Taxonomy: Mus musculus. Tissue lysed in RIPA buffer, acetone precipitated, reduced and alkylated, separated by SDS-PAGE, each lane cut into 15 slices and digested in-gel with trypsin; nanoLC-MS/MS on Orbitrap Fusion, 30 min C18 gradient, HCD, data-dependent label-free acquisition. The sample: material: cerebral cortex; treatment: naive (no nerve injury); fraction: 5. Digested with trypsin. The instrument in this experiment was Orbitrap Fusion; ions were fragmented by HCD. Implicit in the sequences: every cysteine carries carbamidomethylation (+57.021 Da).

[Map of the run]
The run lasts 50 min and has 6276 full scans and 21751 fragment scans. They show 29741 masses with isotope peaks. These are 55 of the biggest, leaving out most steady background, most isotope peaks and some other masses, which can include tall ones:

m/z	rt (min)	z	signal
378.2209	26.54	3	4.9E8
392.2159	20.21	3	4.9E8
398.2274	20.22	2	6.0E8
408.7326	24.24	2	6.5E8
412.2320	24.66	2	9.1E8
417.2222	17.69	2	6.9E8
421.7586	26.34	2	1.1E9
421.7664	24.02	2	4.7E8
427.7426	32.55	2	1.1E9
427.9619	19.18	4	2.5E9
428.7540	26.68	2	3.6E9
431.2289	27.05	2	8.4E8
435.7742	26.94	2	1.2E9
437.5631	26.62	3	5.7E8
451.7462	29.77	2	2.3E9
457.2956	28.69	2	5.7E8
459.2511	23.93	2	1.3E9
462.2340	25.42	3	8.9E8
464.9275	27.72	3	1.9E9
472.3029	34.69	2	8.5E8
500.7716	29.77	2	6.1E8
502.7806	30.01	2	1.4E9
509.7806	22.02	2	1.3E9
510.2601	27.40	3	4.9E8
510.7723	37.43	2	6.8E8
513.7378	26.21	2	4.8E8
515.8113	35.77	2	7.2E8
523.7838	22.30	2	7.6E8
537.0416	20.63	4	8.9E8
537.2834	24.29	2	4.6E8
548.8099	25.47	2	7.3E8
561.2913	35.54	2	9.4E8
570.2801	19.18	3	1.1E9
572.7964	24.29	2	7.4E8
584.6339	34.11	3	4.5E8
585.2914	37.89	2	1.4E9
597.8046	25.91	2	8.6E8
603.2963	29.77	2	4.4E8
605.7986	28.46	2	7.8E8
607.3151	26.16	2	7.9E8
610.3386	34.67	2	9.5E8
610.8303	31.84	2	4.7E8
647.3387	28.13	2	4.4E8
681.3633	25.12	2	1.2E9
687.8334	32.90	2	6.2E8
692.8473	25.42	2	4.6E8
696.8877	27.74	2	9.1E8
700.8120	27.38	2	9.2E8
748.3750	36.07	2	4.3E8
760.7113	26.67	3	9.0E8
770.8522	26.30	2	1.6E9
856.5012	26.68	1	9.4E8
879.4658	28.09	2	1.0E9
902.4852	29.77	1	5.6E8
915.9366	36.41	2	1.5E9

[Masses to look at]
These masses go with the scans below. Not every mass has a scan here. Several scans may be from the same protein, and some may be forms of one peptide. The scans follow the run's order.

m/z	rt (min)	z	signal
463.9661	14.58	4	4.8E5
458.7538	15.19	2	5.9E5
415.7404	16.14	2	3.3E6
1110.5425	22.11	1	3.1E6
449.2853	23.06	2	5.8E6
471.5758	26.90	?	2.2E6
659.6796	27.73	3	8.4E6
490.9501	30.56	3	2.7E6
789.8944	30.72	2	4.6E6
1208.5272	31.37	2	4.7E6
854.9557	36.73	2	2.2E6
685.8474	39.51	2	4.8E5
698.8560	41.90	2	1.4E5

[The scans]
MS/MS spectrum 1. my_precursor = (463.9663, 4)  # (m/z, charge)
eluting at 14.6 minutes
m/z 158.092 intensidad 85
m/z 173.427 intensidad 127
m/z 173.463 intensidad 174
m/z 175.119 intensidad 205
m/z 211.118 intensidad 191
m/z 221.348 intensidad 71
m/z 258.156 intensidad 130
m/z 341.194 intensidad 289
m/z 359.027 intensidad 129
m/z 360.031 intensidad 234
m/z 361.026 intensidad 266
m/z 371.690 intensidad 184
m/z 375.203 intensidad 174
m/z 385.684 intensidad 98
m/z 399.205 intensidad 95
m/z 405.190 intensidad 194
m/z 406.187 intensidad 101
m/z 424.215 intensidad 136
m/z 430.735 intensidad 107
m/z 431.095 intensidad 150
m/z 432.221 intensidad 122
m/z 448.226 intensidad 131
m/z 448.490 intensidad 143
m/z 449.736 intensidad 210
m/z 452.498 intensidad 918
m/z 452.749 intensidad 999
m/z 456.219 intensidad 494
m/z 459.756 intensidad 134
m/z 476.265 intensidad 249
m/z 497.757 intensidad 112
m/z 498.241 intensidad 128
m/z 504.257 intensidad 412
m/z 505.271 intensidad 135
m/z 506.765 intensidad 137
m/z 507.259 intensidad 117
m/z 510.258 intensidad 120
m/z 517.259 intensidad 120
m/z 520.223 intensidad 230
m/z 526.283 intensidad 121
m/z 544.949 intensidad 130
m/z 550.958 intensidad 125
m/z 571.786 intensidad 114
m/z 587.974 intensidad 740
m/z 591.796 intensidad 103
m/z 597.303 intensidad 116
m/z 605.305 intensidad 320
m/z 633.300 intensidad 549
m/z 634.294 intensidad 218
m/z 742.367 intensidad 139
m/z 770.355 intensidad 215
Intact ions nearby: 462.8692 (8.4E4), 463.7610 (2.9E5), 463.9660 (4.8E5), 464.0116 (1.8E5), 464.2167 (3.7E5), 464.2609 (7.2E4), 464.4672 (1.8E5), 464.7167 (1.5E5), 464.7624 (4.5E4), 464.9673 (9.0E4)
Top candidate: ARFEEHKNEKDM(+15.99)M(+15.99)R (likely, 65%); another sequence or form (unlikely, 35%)
Source protein: NADH dehydrogenase [ubiquinone] 1 beta subcomplex subunit 9 (Ndufb9, Q9CQJ8), if the peptide is right
Peak annotations: 633.30: b5, 504.26: b4, 605.31: a5, 476.27: a4, 520.22: y4-CH4SO, 770.36: b6, 175.12: y1, 405.19: y3-CH4SO, 211.12: b2-NH3, 742.37: a6, 258.16: y2-CH4SO, 498.24: b8-NH3++, 385.68: b6++, 158.09: y1-NH3

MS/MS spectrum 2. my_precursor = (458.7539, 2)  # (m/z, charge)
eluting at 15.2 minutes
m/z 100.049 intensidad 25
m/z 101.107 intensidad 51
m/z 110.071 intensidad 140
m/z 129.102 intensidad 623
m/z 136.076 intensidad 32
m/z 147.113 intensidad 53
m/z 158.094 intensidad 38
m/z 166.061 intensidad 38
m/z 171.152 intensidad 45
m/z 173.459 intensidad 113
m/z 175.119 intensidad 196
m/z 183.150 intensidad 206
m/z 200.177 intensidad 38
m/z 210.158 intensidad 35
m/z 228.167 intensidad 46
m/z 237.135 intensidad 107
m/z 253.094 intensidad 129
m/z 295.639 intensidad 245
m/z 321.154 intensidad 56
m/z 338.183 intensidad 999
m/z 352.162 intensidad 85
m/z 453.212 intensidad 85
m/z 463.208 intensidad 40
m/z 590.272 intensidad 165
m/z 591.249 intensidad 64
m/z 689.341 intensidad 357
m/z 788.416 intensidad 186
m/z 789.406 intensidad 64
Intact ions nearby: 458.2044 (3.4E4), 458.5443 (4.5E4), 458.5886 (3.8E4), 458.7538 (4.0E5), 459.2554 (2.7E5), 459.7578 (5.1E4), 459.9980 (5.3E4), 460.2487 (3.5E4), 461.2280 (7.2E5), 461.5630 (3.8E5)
Top candidate: KVVHDYR (confident, 99%)
Source protein: Sideroflexin-1 (Sfxn1, Q99JR1)
Peak annotations: 338.18: y2, 689.34: y5, 295.64: y4++, 175.12: y1, 788.42: y6, 590.27: y4, 110.07: immonium H, 253.09: HD internal, 237.14: VH internal, 352.16: VHD internal, 453.21: y3, 321.15: y2-NH3, 101.11: a1, 158.09: y1-NH3, 200.18: a2, 210.16: b2-H2O, 136.08: immonium Y

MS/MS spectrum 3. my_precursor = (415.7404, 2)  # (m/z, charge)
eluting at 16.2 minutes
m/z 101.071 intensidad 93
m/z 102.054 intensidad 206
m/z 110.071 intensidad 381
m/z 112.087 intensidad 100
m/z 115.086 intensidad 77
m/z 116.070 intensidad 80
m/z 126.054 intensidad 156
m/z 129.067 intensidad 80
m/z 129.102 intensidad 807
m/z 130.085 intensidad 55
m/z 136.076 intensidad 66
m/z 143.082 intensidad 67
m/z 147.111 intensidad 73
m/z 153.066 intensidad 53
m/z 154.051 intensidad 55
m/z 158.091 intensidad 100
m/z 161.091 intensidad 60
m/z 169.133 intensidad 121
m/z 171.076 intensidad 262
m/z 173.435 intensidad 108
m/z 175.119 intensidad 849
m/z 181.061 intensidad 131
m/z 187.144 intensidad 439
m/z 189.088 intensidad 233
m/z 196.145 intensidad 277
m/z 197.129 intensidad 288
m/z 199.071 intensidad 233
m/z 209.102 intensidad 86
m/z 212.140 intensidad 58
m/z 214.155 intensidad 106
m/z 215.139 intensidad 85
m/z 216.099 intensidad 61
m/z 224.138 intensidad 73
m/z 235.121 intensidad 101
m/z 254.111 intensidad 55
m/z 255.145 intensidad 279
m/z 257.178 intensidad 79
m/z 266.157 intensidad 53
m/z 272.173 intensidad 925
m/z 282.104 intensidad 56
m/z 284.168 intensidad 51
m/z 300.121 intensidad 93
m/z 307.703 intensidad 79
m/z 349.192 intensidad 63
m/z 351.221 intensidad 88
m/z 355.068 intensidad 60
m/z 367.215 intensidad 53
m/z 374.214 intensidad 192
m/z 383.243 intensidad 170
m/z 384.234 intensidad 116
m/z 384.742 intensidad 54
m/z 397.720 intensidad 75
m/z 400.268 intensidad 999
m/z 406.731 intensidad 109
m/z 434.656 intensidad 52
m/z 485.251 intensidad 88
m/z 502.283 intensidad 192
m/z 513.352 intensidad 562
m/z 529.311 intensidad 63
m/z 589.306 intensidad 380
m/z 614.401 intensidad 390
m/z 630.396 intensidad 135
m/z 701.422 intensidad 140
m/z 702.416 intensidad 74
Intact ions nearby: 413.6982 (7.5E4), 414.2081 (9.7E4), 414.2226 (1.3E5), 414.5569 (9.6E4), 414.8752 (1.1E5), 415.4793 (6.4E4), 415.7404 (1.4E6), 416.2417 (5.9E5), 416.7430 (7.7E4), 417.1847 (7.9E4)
Top candidate: TSELPKR (likely, 80%); another sequence or form (unlikely, 20%)
Source protein: Soluble scavenger receptor cysteine-rich domain-containing protein SSC5D (Ssc5d, Q8BV57), if the peptide is right
Peak annotations: 400.27: y3, 175.12: y1, 513.35: y4, 171.08: b2-H2O, 189.09: b2, 102.05: immonium E, 383.24: y3-NH3, 112.09: immonium R-NH3, 158.09: y1-NH3, 300.12: b3-H2O, 257.18: y4++, 161.09: a2

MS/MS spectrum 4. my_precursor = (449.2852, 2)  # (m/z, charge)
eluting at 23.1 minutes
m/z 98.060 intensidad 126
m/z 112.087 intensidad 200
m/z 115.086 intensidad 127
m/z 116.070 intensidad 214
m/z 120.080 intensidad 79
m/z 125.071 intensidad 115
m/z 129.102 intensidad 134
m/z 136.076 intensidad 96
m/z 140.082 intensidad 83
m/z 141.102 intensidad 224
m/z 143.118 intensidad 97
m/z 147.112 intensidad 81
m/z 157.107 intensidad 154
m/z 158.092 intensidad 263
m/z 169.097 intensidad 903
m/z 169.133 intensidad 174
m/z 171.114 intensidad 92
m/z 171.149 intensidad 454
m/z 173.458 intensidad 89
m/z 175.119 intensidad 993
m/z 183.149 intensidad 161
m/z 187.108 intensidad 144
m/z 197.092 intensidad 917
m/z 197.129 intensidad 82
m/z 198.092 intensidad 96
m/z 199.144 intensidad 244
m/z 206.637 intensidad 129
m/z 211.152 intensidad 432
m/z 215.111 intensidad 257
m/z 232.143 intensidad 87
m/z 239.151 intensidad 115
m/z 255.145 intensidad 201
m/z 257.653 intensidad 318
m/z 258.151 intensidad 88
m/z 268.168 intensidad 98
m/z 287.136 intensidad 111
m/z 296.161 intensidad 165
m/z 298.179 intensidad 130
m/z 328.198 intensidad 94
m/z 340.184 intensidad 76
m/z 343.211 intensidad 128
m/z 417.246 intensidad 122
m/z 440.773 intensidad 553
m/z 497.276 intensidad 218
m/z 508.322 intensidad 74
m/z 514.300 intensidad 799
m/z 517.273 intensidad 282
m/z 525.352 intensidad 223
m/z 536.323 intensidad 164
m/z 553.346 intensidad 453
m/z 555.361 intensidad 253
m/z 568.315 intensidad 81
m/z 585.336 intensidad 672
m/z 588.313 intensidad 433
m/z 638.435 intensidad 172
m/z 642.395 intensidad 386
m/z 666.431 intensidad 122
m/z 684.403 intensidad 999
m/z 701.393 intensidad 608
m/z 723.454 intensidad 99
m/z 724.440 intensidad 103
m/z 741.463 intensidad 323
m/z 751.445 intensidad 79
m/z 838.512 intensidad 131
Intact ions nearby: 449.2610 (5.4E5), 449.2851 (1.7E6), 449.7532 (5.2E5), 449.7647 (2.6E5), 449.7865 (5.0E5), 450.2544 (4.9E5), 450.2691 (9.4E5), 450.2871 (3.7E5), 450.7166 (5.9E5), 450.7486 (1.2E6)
Top candidate: RVSPLIGR (confident, 99%)
Source protein: Sideroflexin-1 (Sfxn1, Q99JR1)
Peak annotations: 175.12: y1, 440.77: precursor-NH3++, 553.35: b5, 642.40: y6, 741.46: y7, 158.09: y1-NH3, 215.11: y2-NH3, 555.36: y5, 525.35: a5, 112.09: immonium R-NH3, 638.44: a6, 536.32: b5-NH3, 157.11: y1-H2O, 298.18: SPL internal, 343.21: b3, 666.43: b6, 239.15: b2-NH3, 724.44: y7-NH3, 723.45: b7, 268.17: b5-H2O++, 328.20: y3-NH3, 232.14: y2

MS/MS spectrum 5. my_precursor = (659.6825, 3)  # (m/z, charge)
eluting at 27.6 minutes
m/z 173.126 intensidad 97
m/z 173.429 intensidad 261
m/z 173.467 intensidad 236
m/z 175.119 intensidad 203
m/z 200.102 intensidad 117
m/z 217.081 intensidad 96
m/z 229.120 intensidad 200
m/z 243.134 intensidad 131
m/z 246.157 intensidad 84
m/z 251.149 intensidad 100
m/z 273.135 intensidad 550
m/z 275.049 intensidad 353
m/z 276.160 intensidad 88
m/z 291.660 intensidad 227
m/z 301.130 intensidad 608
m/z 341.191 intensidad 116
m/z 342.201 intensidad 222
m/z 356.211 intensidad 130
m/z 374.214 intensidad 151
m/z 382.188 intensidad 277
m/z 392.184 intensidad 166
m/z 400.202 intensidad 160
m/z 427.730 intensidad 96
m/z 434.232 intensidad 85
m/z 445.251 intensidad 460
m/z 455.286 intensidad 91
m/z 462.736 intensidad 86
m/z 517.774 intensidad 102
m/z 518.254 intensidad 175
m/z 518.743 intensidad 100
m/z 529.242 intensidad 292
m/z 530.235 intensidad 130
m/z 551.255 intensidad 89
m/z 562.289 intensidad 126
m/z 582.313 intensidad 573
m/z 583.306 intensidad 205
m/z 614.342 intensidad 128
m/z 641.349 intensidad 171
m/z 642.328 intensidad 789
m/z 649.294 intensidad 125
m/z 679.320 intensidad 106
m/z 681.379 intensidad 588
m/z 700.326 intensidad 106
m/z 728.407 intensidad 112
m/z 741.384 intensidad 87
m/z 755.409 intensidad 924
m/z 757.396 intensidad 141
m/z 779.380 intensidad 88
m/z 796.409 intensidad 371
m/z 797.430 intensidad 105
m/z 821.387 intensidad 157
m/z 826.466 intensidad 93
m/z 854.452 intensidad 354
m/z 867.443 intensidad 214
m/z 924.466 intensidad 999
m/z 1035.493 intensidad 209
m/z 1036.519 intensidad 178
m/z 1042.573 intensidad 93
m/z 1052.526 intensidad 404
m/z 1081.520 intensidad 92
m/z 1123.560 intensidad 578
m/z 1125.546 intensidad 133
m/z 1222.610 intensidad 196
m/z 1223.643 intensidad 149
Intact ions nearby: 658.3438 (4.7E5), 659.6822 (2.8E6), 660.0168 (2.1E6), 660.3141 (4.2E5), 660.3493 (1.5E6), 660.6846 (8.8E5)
Top candidate: HYVELLVAQGADVHAQAR (confident, 99%)
Source protein: Transient receptor potential cation channel subfamily V member 4 (Trpv4, Q9EPK8)
Peak annotations: 924.47: y9, 755.41: b6, 642.33: b5, 301.13: b2, 681.38: y6, 1123.56: y11, 582.31: y5, 273.14: a2, 445.25: y4, 1052.53: y10, 796.41: y7, 529.24: b4, 382.19: b3-H2O, 291.66: y5++, 342.20: VEL internal, 867.44: y8, 1035.49: y10-NH3, 175.12: y1, 229.12: VE internal, 518.25: y10-NH3++, 392.18: YVE internal, 400.20: b3, 374.21: y3, 243.13: EL internal, 562.29: y11++, 200.10: AQ internal, 341.19: y6++, 455.29: VELL internal, 779.38: y7-NH3, 462.74: y9++, 434.23: y8++, 246.16: y2

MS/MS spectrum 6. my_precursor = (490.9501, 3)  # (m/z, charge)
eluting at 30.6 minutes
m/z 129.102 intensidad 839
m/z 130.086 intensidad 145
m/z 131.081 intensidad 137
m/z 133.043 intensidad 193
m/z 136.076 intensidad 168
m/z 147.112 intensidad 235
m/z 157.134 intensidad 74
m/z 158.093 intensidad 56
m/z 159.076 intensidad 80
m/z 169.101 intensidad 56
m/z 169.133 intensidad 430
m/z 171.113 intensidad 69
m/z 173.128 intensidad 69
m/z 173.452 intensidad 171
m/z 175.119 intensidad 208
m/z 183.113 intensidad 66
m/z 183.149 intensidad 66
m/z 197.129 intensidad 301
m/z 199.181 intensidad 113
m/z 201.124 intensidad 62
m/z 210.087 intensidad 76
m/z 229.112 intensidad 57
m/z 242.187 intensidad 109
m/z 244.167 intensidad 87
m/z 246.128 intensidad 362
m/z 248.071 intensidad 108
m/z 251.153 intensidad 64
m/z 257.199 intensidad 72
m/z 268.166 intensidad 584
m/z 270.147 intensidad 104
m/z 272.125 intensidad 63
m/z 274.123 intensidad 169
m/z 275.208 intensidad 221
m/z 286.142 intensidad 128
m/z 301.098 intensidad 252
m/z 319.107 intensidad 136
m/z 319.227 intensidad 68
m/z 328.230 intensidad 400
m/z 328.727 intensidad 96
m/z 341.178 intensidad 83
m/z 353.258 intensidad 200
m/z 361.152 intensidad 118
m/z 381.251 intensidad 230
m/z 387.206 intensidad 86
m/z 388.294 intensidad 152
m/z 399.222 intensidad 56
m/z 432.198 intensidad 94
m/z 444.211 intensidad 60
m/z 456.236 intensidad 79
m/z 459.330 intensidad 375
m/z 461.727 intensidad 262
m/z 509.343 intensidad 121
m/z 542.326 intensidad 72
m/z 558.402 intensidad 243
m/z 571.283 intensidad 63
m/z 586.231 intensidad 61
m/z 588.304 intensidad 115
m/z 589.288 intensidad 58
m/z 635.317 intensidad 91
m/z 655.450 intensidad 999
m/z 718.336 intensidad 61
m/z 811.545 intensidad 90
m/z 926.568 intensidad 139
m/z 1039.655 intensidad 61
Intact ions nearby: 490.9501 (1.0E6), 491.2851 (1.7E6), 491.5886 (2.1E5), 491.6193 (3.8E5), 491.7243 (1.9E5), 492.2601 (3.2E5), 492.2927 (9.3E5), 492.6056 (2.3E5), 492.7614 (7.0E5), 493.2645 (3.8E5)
Top candidate: ASCLLDGVPVALKK (confident, 99%)
Source protein: Serine/threonine-protein kinase Nek7 (Nek7, Q9ES74)
Peak annotations: 655.45: y6, 129.10: y1-H2O, 268.17: PVA internal, 328.23: y6++, 459.33: y4, 301.10: b3-H2O, 558.40: y5, 147.11: y1, 381.25: PVAL internal, 275.21: y2, 133.04: immonium C(cam), 388.29: y3, 130.09: y1-NH3, 926.57: y9, 131.08: a2, 319.11: b3, 286.14: LDG internal, 509.34: PVALK internal, 432.20: b4, 811.55: y8, 387.21: CLL internal, 159.08: b2, 257.20: y2-H2O, 272.13: DGV internal, 1039.66: y10, 399.22: LLDG internal

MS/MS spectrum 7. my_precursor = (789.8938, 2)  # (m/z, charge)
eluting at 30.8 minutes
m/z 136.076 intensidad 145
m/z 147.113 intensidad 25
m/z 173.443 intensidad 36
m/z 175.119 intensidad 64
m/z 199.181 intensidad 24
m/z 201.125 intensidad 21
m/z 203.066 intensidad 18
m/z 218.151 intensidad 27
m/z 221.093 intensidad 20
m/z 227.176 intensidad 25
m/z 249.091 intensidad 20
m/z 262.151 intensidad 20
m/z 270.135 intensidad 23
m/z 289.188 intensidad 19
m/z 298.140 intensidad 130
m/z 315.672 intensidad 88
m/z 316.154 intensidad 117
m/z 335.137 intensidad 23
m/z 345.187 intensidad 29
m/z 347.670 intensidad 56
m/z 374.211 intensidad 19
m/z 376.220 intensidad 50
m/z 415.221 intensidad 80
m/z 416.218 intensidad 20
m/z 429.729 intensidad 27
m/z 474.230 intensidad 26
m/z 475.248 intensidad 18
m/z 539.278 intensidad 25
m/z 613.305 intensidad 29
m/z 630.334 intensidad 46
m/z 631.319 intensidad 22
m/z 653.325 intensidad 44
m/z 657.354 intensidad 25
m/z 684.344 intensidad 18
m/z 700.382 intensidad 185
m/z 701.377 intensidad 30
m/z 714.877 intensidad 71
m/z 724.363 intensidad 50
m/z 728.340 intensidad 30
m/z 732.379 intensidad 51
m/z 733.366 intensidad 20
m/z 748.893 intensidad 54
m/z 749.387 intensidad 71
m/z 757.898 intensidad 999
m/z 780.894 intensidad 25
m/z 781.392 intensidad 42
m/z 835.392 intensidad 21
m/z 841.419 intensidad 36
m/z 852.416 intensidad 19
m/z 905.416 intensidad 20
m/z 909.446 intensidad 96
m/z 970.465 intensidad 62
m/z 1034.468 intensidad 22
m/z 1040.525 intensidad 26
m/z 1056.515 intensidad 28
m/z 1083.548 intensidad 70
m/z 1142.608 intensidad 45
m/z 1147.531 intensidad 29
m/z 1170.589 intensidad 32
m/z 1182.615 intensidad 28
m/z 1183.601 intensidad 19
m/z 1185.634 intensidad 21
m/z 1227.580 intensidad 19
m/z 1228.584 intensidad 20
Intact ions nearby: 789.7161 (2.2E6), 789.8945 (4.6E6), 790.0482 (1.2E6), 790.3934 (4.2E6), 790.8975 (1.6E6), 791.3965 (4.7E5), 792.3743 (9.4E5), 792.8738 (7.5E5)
Top candidate: DSIVLELDREM(+15.99)SR (confident, 99%)
Source protein: Coatomer subunit epsilon (Cope, O89079)
Peak annotations: 757.90: precursor-CH4SO++, 700.38: y12-CH4SO++, 298.14: b3-H2O, 316.15: b3, 415.22: b4, 175.12: y1, 732.38: y12++, 630.33: y5-CH4SO, 1142.61: a10, 781.39: precursor-NH3++, 1170.59: b10, 1147.53: y9-NH3, 345.19: y3-CH4SO, 474.23: y4-CH4SO, 657.35: b6, 780.89: precursor-H2O++, 1034.47: y8-NH3, 905.42: y7-NH3, 262.15: y2, 203.07: b2

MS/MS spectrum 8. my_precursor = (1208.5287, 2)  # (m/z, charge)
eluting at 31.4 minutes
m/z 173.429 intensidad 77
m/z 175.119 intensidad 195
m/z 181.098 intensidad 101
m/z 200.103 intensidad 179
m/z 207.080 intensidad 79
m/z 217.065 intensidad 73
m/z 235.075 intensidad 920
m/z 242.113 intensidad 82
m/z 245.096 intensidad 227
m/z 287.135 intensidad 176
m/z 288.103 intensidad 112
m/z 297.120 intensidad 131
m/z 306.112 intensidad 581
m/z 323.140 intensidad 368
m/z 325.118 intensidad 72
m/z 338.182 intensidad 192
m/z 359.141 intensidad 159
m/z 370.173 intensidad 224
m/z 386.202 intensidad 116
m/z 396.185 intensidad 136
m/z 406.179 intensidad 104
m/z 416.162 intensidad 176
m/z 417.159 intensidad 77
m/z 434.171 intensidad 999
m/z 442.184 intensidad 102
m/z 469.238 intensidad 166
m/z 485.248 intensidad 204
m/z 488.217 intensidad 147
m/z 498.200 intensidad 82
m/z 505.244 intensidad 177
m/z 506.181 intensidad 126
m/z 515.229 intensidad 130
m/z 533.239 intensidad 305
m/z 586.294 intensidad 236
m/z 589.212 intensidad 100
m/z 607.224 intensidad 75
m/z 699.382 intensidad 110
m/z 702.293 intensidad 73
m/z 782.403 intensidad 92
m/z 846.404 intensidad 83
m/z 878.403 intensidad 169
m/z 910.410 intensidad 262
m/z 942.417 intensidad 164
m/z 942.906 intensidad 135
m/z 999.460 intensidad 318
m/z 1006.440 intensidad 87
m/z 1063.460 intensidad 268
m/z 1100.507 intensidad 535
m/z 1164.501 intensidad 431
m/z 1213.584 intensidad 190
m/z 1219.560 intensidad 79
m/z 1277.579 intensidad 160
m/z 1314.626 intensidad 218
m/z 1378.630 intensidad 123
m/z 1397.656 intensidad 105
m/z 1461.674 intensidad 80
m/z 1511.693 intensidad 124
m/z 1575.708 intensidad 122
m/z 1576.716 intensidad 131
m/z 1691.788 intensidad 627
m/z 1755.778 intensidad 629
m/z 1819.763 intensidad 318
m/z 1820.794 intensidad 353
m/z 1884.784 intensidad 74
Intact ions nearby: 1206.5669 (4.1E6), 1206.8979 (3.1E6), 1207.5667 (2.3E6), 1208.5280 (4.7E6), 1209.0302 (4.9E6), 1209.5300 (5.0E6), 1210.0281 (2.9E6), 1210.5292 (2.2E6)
Top candidate: no confident match

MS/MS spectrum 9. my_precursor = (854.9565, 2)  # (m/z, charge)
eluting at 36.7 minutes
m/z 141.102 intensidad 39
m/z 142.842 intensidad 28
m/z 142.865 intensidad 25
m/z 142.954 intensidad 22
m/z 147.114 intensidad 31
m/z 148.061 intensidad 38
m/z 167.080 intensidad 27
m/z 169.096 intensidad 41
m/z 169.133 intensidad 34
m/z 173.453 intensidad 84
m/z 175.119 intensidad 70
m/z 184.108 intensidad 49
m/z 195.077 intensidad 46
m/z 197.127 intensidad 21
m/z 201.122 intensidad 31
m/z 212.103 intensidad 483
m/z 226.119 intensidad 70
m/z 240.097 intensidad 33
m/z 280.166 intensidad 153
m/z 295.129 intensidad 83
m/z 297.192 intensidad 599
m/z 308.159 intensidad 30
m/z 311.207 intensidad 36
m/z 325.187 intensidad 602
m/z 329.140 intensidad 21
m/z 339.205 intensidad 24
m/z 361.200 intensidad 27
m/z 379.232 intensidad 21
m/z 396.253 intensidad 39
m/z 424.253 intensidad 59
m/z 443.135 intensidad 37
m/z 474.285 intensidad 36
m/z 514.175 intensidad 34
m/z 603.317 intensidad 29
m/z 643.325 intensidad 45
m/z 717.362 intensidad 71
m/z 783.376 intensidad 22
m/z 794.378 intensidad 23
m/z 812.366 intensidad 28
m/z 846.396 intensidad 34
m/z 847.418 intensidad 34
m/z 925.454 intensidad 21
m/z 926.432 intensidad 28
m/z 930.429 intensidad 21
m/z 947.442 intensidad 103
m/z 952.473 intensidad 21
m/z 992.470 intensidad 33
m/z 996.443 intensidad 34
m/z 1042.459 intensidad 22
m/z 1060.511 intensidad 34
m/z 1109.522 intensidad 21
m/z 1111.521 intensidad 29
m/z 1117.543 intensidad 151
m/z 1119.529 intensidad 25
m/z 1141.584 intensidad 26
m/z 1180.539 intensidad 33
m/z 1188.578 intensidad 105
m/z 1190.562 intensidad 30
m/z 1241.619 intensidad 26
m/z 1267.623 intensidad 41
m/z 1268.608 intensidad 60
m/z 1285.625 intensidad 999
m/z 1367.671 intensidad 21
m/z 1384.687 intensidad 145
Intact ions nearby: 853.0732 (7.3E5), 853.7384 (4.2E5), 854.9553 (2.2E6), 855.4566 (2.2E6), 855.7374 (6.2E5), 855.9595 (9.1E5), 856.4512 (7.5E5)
Top candidate: (+26.02)-QGIVPAGLTENELWR (probable, 90%)
Source protein: Sideroflexin-1 (Sfxn1, Q99JR1)
Peak annotations: 1285.63: y11, 325.19: b3, 297.19: a3, 212.10: b2, 1117.54: y9, 1384.69: y12, 1188.58: y10, 947.44: y7, 717.36: y5, 175.12: y1, 1268.61: y11-NH3, 424.25: b4, 184.11: a2, 195.08: b2-NH3, 643.33: y11++, 169.10: PA internal, 1267.62: y11-H2O, 141.10: PA-CO internal, 474.29: y3, 169.13: VP-CO internal, 846.40: y6, 308.16: b3-NH3, 603.32: y4, 361.20: y2, 930.43: y7-NH3, 197.13: VP internal, 1367.67: y12-NH3

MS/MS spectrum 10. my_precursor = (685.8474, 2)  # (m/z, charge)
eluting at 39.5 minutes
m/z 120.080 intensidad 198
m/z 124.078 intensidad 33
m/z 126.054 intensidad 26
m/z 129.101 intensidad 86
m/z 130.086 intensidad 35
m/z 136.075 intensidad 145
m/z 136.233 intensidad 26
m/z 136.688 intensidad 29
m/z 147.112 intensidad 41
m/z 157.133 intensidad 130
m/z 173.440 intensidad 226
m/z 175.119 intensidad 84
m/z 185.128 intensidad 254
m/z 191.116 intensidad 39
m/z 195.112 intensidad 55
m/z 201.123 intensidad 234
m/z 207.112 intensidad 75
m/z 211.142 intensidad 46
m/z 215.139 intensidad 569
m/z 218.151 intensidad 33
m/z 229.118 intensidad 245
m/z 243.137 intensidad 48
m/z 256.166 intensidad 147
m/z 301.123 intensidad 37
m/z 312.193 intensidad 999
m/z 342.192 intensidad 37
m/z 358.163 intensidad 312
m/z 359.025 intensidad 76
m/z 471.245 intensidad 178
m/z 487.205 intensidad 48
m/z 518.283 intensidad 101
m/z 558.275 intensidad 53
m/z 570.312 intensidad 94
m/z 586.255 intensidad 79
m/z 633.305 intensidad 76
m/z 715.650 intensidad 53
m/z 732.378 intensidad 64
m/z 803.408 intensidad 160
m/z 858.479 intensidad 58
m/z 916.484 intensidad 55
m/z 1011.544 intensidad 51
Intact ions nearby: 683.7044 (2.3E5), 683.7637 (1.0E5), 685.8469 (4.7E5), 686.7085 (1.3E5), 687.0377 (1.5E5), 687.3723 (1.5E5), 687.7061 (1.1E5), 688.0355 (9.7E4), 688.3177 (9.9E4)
Top candidate: DLEIVLCSEPPV (confident, 99%)
Source protein: Calretinin (Calb2, Q08331)
Peak annotations: 312.19: y3, 215.14: y2, 358.16: b3, 229.12: b2, 201.12: a2, 471.25: b4, 570.31: b5, 195.11: PP internal

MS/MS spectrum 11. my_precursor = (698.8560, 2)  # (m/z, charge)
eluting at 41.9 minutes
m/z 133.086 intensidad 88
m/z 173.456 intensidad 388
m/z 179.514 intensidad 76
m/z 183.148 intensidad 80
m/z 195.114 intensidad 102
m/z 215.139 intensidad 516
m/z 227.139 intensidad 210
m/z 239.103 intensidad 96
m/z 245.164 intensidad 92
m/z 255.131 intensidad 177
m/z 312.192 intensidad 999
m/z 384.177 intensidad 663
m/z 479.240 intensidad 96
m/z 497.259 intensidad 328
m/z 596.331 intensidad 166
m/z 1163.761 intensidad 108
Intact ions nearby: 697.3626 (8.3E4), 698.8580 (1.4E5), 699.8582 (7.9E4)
Relative to scan 10, the neutral mass is about 26.02 Da heavier. The peaks in common include scan 10's y2 and y3. Moved by the same mass: scan 10's b2 to 255.13, b3 to 384.18, b4 to 497.26, b5 to 596.33.
Top candidate: (+26.02)-DLEIVLCSEPPV (probable, 85%); another sequence or form (unlikely, 15%)
Source protein: Calretinin (Calb2, Q08331)
Peak annotations: 312.19: y3, 384.18: b3, 215.14: y2, 497.26: b4, 227.14: a2, 255.13: b2, 596.33: b5, 195.11: PP internal

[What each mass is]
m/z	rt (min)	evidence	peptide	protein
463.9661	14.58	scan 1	ARFEEHKNEKDM(+15.99)M(+15.99)R (uncertain)	Ndufb9, if the peptide is right
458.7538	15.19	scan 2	KVVHDYR	Sfxn1
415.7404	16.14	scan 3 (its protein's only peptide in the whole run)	TSELPKR (uncertain)	Ssc5d, if the peptide is right (rests on one peptide)
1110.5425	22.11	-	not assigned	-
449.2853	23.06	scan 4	RVSPLIGR	Sfxn1
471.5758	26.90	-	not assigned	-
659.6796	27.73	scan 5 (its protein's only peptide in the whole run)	HYVELLVAQGADVHAQAR	Trpv4 (rests on one peptide)
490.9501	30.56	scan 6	ASCLLDGVPVALKK	Nek7
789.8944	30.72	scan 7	DSIVLELDREM(+15.99)SR	Cope
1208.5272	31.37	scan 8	not assigned	-
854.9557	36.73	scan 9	(+26.02)-QGIVPAGLTENELWR	Sfxn1
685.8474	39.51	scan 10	DLEIVLCSEPPV	Calb2
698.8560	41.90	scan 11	(+26.02)-DLEIVLCSEPPV	Calb2

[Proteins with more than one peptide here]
- Scans 2, 4 and 9: 3 peptides of Sideroflexin-1 (Sfxn1, Q99JR1). These scans cover residues 49-70 and 171-178 of its 322 residues.